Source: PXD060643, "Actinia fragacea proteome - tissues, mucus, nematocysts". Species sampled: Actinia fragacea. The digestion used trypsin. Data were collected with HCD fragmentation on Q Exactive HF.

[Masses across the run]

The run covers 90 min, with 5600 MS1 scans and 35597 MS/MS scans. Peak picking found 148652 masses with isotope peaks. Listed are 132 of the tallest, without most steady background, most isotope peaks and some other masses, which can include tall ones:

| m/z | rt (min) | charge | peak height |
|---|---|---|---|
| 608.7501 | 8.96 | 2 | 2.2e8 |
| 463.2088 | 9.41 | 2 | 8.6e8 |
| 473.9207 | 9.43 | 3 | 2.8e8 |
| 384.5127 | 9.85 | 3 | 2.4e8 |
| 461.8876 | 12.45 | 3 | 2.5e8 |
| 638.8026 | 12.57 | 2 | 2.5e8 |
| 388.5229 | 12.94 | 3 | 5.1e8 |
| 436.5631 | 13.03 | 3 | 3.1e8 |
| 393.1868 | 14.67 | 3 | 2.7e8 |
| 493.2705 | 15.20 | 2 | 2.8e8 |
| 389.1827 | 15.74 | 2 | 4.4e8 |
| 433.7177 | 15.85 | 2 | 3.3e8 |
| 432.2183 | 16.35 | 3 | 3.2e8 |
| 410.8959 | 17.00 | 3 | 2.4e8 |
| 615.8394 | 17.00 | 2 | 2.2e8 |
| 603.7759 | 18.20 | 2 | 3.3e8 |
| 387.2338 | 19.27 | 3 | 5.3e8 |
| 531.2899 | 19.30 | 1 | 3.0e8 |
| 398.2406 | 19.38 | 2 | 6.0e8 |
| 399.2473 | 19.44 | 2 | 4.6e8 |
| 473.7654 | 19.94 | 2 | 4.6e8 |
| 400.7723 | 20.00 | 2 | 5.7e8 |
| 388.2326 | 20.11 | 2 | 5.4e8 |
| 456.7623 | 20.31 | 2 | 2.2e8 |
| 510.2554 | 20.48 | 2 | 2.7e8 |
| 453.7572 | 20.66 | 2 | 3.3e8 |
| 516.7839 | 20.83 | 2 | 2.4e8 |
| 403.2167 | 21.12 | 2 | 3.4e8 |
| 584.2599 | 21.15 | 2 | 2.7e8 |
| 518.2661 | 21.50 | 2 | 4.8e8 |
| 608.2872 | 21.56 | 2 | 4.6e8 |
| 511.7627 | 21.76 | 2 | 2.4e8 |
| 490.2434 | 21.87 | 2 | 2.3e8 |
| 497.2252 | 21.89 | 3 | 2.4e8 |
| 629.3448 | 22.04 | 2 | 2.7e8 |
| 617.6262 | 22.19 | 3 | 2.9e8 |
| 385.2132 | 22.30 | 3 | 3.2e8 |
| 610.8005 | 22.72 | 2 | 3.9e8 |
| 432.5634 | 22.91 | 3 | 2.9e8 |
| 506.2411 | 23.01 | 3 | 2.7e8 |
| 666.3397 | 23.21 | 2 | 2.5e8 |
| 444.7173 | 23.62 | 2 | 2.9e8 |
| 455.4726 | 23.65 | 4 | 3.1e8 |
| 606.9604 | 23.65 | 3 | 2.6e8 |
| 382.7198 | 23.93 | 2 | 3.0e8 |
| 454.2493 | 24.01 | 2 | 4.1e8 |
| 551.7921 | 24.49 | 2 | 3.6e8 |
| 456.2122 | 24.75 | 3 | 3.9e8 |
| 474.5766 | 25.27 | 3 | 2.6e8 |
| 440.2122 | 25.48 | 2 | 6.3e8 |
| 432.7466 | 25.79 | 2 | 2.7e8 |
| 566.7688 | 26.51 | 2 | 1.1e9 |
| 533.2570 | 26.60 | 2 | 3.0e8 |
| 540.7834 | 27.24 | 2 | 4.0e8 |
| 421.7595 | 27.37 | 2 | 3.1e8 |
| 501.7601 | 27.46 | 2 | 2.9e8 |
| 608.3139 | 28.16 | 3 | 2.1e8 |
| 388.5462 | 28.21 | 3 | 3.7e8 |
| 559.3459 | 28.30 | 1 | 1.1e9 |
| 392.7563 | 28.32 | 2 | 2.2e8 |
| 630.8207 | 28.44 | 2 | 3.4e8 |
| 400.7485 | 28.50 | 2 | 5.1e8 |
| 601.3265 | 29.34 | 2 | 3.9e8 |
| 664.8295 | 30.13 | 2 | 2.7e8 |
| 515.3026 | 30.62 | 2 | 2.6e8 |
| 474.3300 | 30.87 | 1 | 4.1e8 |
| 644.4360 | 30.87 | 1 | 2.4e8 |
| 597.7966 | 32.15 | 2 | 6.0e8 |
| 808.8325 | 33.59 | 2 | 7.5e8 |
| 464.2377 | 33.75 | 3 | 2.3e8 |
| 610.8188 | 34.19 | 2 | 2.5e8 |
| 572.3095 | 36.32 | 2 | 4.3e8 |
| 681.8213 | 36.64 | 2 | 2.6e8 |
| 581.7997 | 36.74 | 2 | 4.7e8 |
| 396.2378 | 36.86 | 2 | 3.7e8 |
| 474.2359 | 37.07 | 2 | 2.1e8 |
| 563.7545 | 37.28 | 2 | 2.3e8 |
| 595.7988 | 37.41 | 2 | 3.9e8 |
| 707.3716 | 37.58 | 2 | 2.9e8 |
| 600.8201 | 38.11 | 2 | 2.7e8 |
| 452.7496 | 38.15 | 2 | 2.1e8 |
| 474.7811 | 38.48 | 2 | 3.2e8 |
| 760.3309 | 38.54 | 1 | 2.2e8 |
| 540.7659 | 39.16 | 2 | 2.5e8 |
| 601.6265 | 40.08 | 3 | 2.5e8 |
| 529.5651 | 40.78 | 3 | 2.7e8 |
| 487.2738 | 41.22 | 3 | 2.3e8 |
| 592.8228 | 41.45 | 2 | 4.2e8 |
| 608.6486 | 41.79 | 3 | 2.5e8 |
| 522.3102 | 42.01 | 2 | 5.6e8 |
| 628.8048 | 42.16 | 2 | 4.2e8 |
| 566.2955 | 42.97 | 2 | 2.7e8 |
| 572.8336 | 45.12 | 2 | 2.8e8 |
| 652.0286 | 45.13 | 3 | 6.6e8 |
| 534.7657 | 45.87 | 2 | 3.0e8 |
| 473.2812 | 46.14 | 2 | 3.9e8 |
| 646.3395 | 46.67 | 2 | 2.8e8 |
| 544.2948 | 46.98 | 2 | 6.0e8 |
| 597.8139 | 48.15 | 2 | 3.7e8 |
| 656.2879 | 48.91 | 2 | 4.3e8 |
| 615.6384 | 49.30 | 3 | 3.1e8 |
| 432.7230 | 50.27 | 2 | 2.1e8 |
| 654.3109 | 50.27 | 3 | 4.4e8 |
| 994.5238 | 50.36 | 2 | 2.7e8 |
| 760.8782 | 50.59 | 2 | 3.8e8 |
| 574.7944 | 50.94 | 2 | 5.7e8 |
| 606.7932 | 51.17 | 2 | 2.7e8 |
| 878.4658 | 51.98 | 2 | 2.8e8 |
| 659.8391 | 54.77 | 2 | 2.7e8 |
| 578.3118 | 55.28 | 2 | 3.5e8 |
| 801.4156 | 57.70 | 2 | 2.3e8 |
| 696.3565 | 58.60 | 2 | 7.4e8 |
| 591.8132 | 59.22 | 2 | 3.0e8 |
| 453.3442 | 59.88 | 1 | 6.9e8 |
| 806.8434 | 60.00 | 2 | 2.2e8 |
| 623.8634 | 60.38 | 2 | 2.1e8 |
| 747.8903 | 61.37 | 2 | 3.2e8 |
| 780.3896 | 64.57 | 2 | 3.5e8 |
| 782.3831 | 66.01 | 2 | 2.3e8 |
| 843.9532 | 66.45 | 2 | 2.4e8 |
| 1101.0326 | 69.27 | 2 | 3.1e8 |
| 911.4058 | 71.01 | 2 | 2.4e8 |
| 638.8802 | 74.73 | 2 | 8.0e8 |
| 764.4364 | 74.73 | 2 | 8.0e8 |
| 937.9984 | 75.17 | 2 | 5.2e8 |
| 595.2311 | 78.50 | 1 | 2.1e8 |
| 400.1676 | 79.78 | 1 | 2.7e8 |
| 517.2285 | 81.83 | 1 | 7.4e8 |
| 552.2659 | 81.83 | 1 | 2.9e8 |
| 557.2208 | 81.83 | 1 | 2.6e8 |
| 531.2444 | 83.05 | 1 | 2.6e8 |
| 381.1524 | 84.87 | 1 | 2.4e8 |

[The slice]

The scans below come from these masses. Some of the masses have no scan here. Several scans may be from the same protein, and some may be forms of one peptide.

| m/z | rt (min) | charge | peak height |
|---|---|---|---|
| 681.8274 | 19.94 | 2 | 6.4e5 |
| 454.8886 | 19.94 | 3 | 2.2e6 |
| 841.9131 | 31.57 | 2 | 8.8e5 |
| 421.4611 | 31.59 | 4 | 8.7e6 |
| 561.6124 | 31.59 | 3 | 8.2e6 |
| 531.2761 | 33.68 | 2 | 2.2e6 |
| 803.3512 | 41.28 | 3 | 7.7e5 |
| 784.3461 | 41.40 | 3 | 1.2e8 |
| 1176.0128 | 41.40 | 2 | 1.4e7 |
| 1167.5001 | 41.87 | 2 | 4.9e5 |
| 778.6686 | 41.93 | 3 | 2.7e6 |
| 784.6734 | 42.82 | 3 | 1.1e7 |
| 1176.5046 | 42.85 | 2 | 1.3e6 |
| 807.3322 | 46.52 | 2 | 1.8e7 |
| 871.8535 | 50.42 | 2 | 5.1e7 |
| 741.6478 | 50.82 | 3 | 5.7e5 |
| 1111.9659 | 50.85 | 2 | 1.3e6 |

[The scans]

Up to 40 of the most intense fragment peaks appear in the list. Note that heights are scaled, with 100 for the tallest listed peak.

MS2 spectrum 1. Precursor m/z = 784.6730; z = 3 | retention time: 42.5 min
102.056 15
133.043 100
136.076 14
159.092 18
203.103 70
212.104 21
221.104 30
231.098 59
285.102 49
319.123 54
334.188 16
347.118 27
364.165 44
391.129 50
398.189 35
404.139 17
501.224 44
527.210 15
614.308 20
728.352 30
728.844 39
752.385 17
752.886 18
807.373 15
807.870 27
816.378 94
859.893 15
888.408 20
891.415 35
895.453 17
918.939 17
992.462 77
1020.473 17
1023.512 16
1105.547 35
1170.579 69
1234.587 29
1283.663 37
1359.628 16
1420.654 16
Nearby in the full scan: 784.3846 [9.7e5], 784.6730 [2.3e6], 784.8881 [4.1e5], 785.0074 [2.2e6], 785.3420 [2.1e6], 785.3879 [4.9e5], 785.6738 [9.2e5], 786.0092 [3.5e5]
ID: TEC[Carbamidomethyl]WGSPNGQ[Deamidated]EITYNLHGC[Carbamidomethyl]K
Probability correct: 0.50
Also possible: TEC[Carbamidomethyl]WGSPN[Deamidated]GQEITYNLHGC[Carbamidomethyl]K (prob. 0.45)
Same sequence; the site is what is uncertain.
Protein: a variant or close relative of Uncharacterized protein LOC116289070 (LOC116289070, A0A6P8H8J2, Actinia tenebrosa)
Identified fragments, assuming the first:
364.165 y3
501.224 y4
614.308 y5
728.352 y6
891.415 y7
992.462 y8
1105.547 y9
1234.587 y10
1420.654 y12
816.378 y14++
859.893 y15++
888.408 y16++
231.098 b2
391.129 b3
807.373 y14-H2O++
807.870 y14-NH3++
203.103 a2
212.104 internal PN
319.123 internal C[Carbamidomethyl]W-CO
347.118 internal C[Carbamidomethyl]W
404.139 internal C[Carbamidomethyl]WG
527.210 internal PNGQ[Deamidated]E
102.056 imm(E)
133.043 imm(C(cam))
136.076 imm(Y)
159.092 imm(W)

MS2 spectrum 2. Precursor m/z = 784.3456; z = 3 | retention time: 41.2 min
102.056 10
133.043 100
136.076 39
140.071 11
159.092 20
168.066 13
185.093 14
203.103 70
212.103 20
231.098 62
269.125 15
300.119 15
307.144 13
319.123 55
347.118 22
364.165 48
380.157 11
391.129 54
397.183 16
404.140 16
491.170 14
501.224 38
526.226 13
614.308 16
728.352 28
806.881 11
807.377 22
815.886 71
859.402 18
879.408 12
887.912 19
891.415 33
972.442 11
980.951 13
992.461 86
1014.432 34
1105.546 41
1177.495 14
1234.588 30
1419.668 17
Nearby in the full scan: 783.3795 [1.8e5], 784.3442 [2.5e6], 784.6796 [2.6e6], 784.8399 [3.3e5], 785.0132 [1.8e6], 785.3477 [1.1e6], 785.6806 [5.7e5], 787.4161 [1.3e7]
ID: TEC[Carbamidomethyl]WGSPNGQEITYNLHGC[Carbamidomethyl]K
Probability correct: 0.99
Protein: a variant or close relative of Uncharacterized protein LOC116289070 (LOC116289070, A0A6P8H8J2, Actinia tenebrosa)
Identified fragments:
307.144 y2
364.165 y3
501.224 y4
614.308 y5
728.352 y6
891.415 y7
992.461 y8
1105.546 y9
1234.588 y10
1419.668 y12
815.886 y14++
859.402 y15++
887.912 y16++
980.951 y17++
231.098 b2
391.129 b3
806.881 y14-H2O++
807.377 y14-NH3++
972.442 y17-NH3++
1014.432 b18-NH3++
203.103 a2
185.093 internal SP
212.103 internal PN
269.125 internal PNG
319.123 internal C[Carbamidomethyl]W-CO
347.118 internal C[Carbamidomethyl]W
397.183 internal PNGQ
404.140 internal C[Carbamidomethyl]WG
491.170 internal C[Carbamidomethyl]WGS
526.226 internal PNGQE
102.056 imm(E)
133.043 imm(C(cam))
136.076 imm(Y)
159.092 imm(W)

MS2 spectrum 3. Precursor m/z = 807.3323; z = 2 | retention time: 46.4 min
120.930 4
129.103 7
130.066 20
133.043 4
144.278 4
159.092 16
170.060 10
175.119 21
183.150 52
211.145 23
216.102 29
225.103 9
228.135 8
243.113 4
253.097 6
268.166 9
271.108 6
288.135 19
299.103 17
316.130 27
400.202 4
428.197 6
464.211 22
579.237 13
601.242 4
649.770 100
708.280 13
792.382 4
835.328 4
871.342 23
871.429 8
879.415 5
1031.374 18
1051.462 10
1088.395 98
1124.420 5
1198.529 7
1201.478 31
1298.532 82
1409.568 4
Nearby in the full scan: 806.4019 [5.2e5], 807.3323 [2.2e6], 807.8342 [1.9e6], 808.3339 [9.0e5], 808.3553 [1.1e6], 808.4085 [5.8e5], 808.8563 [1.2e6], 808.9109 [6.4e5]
ID: WEPLGC[Carbamidomethyl]YEDSSDR
Probability correct: 0.99
Protein: Uncharacterized protein LOC116289070 (LOC116289070, A0A6P8H8J2, Actinia tenebrosa)
Identified fragments:
175.119 y1
464.211 y4
579.237 y5
708.280 y6
871.342 y7
1031.374 y8
1088.395 y9
1201.478 y10
601.242 y10++
1298.532 y11
649.770 y11++
316.130 b2
1409.568 y12-H2O
288.135 a2
183.150 internal PL-CO
211.145 internal PL
268.166 internal PLG
428.197 internal PLGC[Carbamidomethyl]
133.043 imm(C(cam))
159.092 imm(W)

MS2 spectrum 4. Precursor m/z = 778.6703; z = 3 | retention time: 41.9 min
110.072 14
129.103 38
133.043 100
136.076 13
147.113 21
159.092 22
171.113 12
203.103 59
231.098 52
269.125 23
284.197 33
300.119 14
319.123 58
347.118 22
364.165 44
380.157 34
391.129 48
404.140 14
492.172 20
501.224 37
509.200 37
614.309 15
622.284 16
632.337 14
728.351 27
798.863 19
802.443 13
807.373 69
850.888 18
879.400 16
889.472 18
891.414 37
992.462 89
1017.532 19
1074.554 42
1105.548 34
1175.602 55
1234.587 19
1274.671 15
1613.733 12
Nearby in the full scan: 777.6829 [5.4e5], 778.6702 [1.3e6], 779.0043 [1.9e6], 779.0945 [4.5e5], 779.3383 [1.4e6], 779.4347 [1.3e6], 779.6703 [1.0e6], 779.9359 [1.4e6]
Against scan 2, this peptide measures about 17.03 Da lighter. The peaks in common include scan 2's y3, y4, y5, y6, y7, y8, y9 and y10. Moved by the same mass, divided by the ion's charge: scan 2's y14++ to 807.373, y15++ to 850.888, y16++ to 879.400.
ID: TEC[Carbamidomethyl]WGSPN[Ammonia-loss]GQEITYNLHGC[Carbamidomethyl]K
Probability correct: 0.55
Also possible: TEC[Carbamidomethyl]WGSPNGQ[Ammonia-loss]EITYNLHGC[Carbamidomethyl]K (prob. 0.15)
Same sequence; the site is what is uncertain.
Protein: a variant or close relative of Uncharacterized protein LOC116289070 (LOC116289070, A0A6P8H8J2, Actinia tenebrosa), if the peptide is right
Identified fragments, assuming the first:
147.113 y1
364.165 y3
501.224 y4
614.309 y5
728.351 y6
891.414 y7
992.462 y8
1105.548 y9
1234.587 y10
1613.733 y14
807.373 y14++
850.888 y15++
879.400 y16++
231.098 b2
391.129 b3
129.103 y1-H2O
798.863 y14-NH3++
203.103 a2
319.123 internal C[Carbamidomethyl]W-CO
347.118 internal C[Carbamidomethyl]W
380.157 internal PN[Ammonia-loss]GQ
404.140 internal C[Carbamidomethyl]WG
509.200 internal PN[Ammonia-loss]GQE
622.284 internal PN[Ammonia-loss]GQEI
110.072 imm(H)
133.043 imm(C(cam))
136.076 imm(Y)
159.092 imm(W)

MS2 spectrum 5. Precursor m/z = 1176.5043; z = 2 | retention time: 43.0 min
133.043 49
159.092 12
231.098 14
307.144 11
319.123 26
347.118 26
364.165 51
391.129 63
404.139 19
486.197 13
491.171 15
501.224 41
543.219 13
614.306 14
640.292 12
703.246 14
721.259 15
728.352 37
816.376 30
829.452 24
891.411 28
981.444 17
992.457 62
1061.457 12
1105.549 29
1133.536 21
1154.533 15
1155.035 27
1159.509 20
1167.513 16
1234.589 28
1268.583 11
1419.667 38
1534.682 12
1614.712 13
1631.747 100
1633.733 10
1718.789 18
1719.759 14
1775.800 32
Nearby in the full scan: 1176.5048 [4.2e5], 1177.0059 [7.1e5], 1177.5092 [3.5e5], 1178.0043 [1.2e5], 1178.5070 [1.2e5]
Relative to scan 2, this peptide measures about 0.98 Da heavier. Recurring here: scan 2's y4, y5, y6, y7, y8, y9, y10 and y12. Moved by the same mass, divided by the ion's charge: that scan's y14++ to 816.376, y17++ to 981.444.
ID: TEC[Carbamidomethyl]WGSPN[Deamidated]GQEITYNLHGC[Carbamidomethyl]K
Probability correct: 0.98
Protein: a variant or close relative of Uncharacterized protein LOC116289070 (LOC116289070, A0A6P8H8J2, Actinia tenebrosa)
Identified fragments:
307.144 y2
364.165 y3
501.224 y4
614.306 y5
728.352 y6
891.411 y7
992.457 y8
1105.549 y9
1234.589 y10
1419.667 y12
1534.682 y13
1631.747 y14
816.376 y14++
1718.789 y15
1775.800 y16
981.444 y17++
1061.457 y18++
231.098 b2
391.129 b3
721.259 b6
1614.712 y14-NH3
703.246 b6-H2O
319.123 internal C[Carbamidomethyl]W-CO
347.118 internal C[Carbamidomethyl]W
404.139 internal C[Carbamidomethyl]WG
491.171 internal C[Carbamidomethyl]WGS
640.292 internal PN[Deamidated]GQEI
133.043 imm(C(cam))
159.092 imm(W)

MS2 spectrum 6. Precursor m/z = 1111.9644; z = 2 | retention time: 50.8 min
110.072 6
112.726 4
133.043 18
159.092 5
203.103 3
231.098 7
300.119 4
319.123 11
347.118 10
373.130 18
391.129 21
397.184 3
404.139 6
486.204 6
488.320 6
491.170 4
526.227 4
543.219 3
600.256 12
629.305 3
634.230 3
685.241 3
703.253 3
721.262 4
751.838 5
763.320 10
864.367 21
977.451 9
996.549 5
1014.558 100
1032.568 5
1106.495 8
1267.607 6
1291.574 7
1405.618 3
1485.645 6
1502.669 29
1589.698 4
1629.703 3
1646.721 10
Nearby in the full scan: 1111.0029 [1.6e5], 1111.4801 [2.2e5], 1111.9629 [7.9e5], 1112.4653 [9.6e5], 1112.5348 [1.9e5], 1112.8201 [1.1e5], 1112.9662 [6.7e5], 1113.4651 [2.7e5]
Relative to scan 2, this peptide measures about 128.10 Da lighter. Recurring here: that scan's b2 and b3. Moved by the same mass: that scan's y4 to 373.130 (y3 here), y6 to 600.256 (y5 here), y7 to 763.320 (y6 here), y8 to 864.367 (y7 here), y9 to 977.451 (y8 here).
ID: TEC[Carbamidomethyl]WGSPNGQEITYNLHGC[Carbamidomethyl]
Probability correct: 0.99
Protein: a variant or close relative of Uncharacterized protein LOC116289070 (LOC116289070, A0A6P8H8J2, Actinia tenebrosa)
Identified fragments:
373.130 y3
600.256 y5
763.320 y6
864.367 y7
977.451 y8
1106.495 y9
1291.574 y11
1405.618 y12
1502.669 y13
751.838 y13++
1589.698 y14
1646.721 y15
231.098 b2
391.129 b3
634.230 b5
721.262 b6
1485.645 y13-NH3
1629.703 y15-NH3
703.253 b6-H2O
203.103 a2
319.123 internal C[Carbamidomethyl]W-CO
347.118 internal C[Carbamidomethyl]W
397.184 internal PNGQ
404.139 internal C[Carbamidomethyl]WG
491.170 internal C[Carbamidomethyl]WGS
526.227 internal PNGQE
110.072 imm(H)
133.043 imm(C(cam))
159.092 imm(W)

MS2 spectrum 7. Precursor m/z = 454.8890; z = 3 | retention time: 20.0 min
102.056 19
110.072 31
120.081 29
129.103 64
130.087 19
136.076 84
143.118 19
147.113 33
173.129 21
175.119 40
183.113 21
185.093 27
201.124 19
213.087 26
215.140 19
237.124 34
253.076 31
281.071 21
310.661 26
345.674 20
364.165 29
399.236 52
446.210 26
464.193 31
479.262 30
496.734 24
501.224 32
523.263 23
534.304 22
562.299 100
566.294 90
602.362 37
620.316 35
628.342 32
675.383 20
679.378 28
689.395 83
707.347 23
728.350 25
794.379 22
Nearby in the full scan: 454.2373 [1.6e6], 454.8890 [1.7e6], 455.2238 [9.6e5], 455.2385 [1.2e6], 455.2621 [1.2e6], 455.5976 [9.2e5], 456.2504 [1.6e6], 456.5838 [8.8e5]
Against scan 2, the neutral mass is about 988.37 Da lighter. The peaks in common include that scan's y3, y4 and y6.
ID: QEITYNLHGC[Carbamidomethyl]K
Probability correct: 0.99
Protein: a variant or close relative of Uncharacterized protein LOC116289070 (LOC116289070, A0A6P8H8J2, Actinia tenebrosa)
Identified fragments:
147.113 y1
364.165 y3
501.224 y4
728.350 y6
446.210 y7++
496.734 y8++
129.103 y1-H2O
130.087 y1-NH3
102.056 imm(E)
110.072 imm(H)
136.076 imm(Y)

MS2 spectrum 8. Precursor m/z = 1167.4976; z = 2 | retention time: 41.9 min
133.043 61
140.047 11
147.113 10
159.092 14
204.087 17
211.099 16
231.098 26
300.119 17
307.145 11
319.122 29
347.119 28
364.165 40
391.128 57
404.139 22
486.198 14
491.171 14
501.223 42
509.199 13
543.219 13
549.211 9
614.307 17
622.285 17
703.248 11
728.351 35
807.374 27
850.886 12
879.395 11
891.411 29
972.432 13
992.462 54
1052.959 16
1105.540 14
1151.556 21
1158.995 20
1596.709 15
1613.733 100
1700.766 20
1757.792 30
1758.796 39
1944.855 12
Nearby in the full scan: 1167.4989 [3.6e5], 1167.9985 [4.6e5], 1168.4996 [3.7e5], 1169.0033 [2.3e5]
Relative to scan 2, the neutral mass is about 17.03 Da lighter. Shared peaks include scan 2's y2, y3, y4, y5, y6, y7, y8 and y9. Moved by the same mass, divided by the ion's charge: that scan's y14++ to 807.374, y15++ to 850.886, y16++ to 879.395, y17++ to 972.432.
ID: TEC[Carbamidomethyl]WGSPN[Ammonia-loss]GQEITYNLHGC[Carbamidomethyl]K
Probability correct: 0.55
Also possible: TEC[Carbamidomethyl]WGSPNGQ[Ammonia-loss]EITYNLHGC[Carbamidomethyl]K (prob. 0.15)
Same sequence; the site is what is uncertain.
Protein: a variant or close relative of Uncharacterized protein LOC116289070 (LOC116289070, A0A6P8H8J2, Actinia tenebrosa), if the peptide is right
Identified fragments, assuming the first:
147.113 y1
307.145 y2
364.165 y3
501.223 y4
614.307 y5
728.351 y6
891.411 y7
992.462 y8
1105.540 y9
1613.733 y14
807.374 y14++
1700.766 y15
850.886 y15++
1757.792 y16
879.395 y16++
972.432 y17++
231.098 b2
391.128 b3
1596.709 y14-NH3
703.248 b6-H2O
1158.995 p-NH3++
319.122 internal C[Carbamidomethyl]W-CO
347.119 internal C[Carbamidomethyl]W
404.139 internal C[Carbamidomethyl]WG
491.171 internal C[Carbamidomethyl]WGS
509.199 internal PN[Ammonia-loss]GQE
622.285 internal PN[Ammonia-loss]GQEI
133.043 imm(C(cam))
159.092 imm(W)
1758.796 y16 iso1

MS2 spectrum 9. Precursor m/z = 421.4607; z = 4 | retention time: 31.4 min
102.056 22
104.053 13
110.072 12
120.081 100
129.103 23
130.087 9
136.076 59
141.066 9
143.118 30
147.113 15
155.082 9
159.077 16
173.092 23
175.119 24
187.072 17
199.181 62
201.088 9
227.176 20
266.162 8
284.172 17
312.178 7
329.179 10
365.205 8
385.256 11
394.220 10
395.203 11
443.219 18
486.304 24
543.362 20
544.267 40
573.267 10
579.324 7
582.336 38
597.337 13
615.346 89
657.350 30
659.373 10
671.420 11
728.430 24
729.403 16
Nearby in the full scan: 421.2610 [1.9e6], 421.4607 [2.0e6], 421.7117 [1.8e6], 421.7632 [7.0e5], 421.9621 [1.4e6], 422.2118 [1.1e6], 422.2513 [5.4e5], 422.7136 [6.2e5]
ID: AEEKGFEYFGIQHK
Probability correct: 0.90
Protein: a variant or close relative of Uncharacterized protein LOC116289070 (LOC116289070, A0A6P8H8J2, Actinia tenebrosa)
Identified fragments:
147.113 y1
284.172 y2
582.336 y5
729.403 y6
365.205 y6++
201.088 b2
129.103 y1-H2O
130.087 y1-NH3
266.162 y2-H2O
394.220 y3-H2O
395.203 y3-NH3
173.092 a2
102.056 imm(E)
110.072 imm(H)
120.081 imm(F)
136.076 imm(Y)

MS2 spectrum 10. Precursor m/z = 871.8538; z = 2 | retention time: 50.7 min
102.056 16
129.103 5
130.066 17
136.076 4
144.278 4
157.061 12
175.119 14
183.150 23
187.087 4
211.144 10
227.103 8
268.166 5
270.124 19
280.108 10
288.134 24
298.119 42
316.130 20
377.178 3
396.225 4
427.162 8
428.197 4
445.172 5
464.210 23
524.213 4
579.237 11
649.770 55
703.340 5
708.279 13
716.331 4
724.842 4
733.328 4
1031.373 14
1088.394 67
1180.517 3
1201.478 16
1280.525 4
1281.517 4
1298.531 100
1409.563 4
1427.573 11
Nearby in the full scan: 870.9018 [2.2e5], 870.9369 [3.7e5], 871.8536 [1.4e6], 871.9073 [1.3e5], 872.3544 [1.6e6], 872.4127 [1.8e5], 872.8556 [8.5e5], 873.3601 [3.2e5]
Against scan 3, this peptide measures about 129.04 Da heavier. The peaks in common include that scan's y4, y5, y6, y8, y9, y10, y11 and y11++. Shifted by that mass: that scan's b2 to 445.172 (b3 here).
ID: EWEPLGC[Carbamidomethyl]YEDSSDR
Probability correct: 0.99
Protein: Uncharacterized protein LOC116289070 (LOC116289070, A0A6P8H8J2, Actinia tenebrosa)
Identified fragments:
175.119 y1
377.178 y3
464.210 y4
579.237 y5
708.279 y6
1031.373 y8
1088.394 y9
1201.478 y10
1298.531 y11
649.770 y11++
1427.573 y12
316.130 b2
445.172 b3
1280.525 y11-H2O
1281.517 y11-NH3
1409.563 y12-H2O
298.119 b2-H2O
427.162 b3-H2O
524.213 b4-H2O
102.056 a1
288.134 a2
183.150 internal PL-CO
211.144 internal PL
227.103 internal EP
268.166 internal PLG
428.197 internal PLGC[Carbamidomethyl]
136.076 imm(Y)

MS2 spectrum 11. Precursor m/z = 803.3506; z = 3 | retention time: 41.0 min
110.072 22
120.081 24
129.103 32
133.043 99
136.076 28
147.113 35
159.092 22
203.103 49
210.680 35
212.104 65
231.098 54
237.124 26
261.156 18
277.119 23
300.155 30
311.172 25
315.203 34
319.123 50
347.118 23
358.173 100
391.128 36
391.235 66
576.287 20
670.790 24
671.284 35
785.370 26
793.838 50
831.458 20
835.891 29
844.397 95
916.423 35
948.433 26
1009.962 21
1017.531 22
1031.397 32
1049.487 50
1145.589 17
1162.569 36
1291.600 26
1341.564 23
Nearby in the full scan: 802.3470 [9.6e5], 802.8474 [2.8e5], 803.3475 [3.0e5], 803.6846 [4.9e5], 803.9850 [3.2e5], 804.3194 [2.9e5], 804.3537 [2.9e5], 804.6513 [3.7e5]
Compared with scan 2, the neutral mass is about 57.02 Da heavier. The peaks in common include scan 2's b2 and b3. Shifted by that mass: that scan's y6 to 785.370, y7 to 948.433, y8 to 1049.487, y9 to 1162.569, y10 to 1291.600.
ID: TEC[Carbamidomethyl]WGSPNGQEITYNLH[Carbamidomethyl]GC[Carbamidomethyl]K
Probability correct: 0.70
Protein: a variant or close relative of Uncharacterized protein LOC116289070 (LOC116289070, A0A6P8H8J2, Actinia tenebrosa), if the peptide is right
Identified fragments:
147.113 y1
785.370 y6
948.433 y7
1049.487 y8
1162.569 y9
1291.600 y10
844.397 y14++
916.423 y16++
231.098 b2
391.128 b3
129.103 y1-H2O
835.891 y14-NH3++
1341.564 b12-H2O
203.103 a2
110.072 imm(H)
133.043 imm(C(cam))
136.076 imm(Y)
159.092 imm(W)

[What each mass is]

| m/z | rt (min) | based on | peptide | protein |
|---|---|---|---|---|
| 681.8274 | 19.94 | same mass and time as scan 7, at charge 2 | QEITYNLHGC[Carbamidomethyl]K | a variant or close relative of Uncharacterized protein LOC116289070 (A0A6P8H8J2) |
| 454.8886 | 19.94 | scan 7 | QEITYNLHGC[Carbamidomethyl]K | a variant or close relative of Uncharacterized protein LOC116289070 (A0A6P8H8J2) |
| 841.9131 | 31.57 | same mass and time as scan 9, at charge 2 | AEEKGFEYFGIQHK | a variant or close relative of Uncharacterized protein LOC116289070 (A0A6P8H8J2) |
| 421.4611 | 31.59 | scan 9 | AEEKGFEYFGIQHK | a variant or close relative of Uncharacterized protein LOC116289070 (A0A6P8H8J2) |
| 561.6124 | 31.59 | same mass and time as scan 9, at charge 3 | AEEKGFEYFGIQHK | a variant or close relative of Uncharacterized protein LOC116289070 (A0A6P8H8J2) |
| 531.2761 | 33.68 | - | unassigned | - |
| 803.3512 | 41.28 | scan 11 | TEC[Carbamidomethyl]WGSPNGQEITYNLH[Carbamidomethyl]GC[Carbamidomethyl]K (uncertain) | a variant or close relative of Uncharacterized protein LOC116289070 (A0A6P8H8J2), if the peptide is right |
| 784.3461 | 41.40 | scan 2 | TEC[Carbamidomethyl]WGSPNGQEITYNLHGC[Carbamidomethyl]K | a variant or close relative of Uncharacterized protein LOC116289070 (A0A6P8H8J2) |
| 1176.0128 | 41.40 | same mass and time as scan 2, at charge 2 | TEC[Carbamidomethyl]WGSPNGQEITYNLHGC[Carbamidomethyl]K | a variant or close relative of Uncharacterized protein LOC116289070 (A0A6P8H8J2) |
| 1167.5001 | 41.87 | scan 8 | TEC[Carbamidomethyl]WGSPN[Ammonia-loss]GQEITYNLHGC[Carbamidomethyl]K (uncertain) | a variant or close relative of Uncharacterized protein LOC116289070 (A0A6P8H8J2), if the peptide is right |
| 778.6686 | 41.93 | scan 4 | TEC[Carbamidomethyl]WGSPN[Ammonia-loss]GQEITYNLHGC[Carbamidomethyl]K (uncertain) | a variant or close relative of Uncharacterized protein LOC116289070 (A0A6P8H8J2), if the peptide is right |
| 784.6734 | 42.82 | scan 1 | TEC[Carbamidomethyl]WGSPNGQ[Deamidated]EITYNLHGC[Carbamidomethyl]K (site uncertain) | a variant or close relative of Uncharacterized protein LOC116289070 (A0A6P8H8J2) |
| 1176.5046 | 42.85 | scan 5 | TEC[Carbamidomethyl]WGSPN[Deamidated]GQEITYNLHGC[Carbamidomethyl]K | a variant or close relative of Uncharacterized protein LOC116289070 (A0A6P8H8J2) |
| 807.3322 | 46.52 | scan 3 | WEPLGC[Carbamidomethyl]YEDSSDR | Uncharacterized protein LOC116289070 (A0A6P8H8J2) |
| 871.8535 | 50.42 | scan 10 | EWEPLGC[Carbamidomethyl]YEDSSDR | Uncharacterized protein LOC116289070 (A0A6P8H8J2) |
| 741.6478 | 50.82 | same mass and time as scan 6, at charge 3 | TEC[Carbamidomethyl]WGSPNGQEITYNLHGC[Carbamidomethyl] | a variant or close relative of Uncharacterized protein LOC116289070 (A0A6P8H8J2) |
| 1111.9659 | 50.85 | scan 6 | TEC[Carbamidomethyl]WGSPNGQEITYNLHGC[Carbamidomethyl] | a variant or close relative of Uncharacterized protein LOC116289070 (A0A6P8H8J2) |

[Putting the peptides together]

- Scans 1, 2, 3, 5, 6, 7, 9 and 10: 6 peptides of Uncharacterized protein LOC116289070 (LOC116289070, A0A6P8H8J2, Actinia tenebrosa) or of its close relatives. Scans 4, 8 and 11 may belong here too.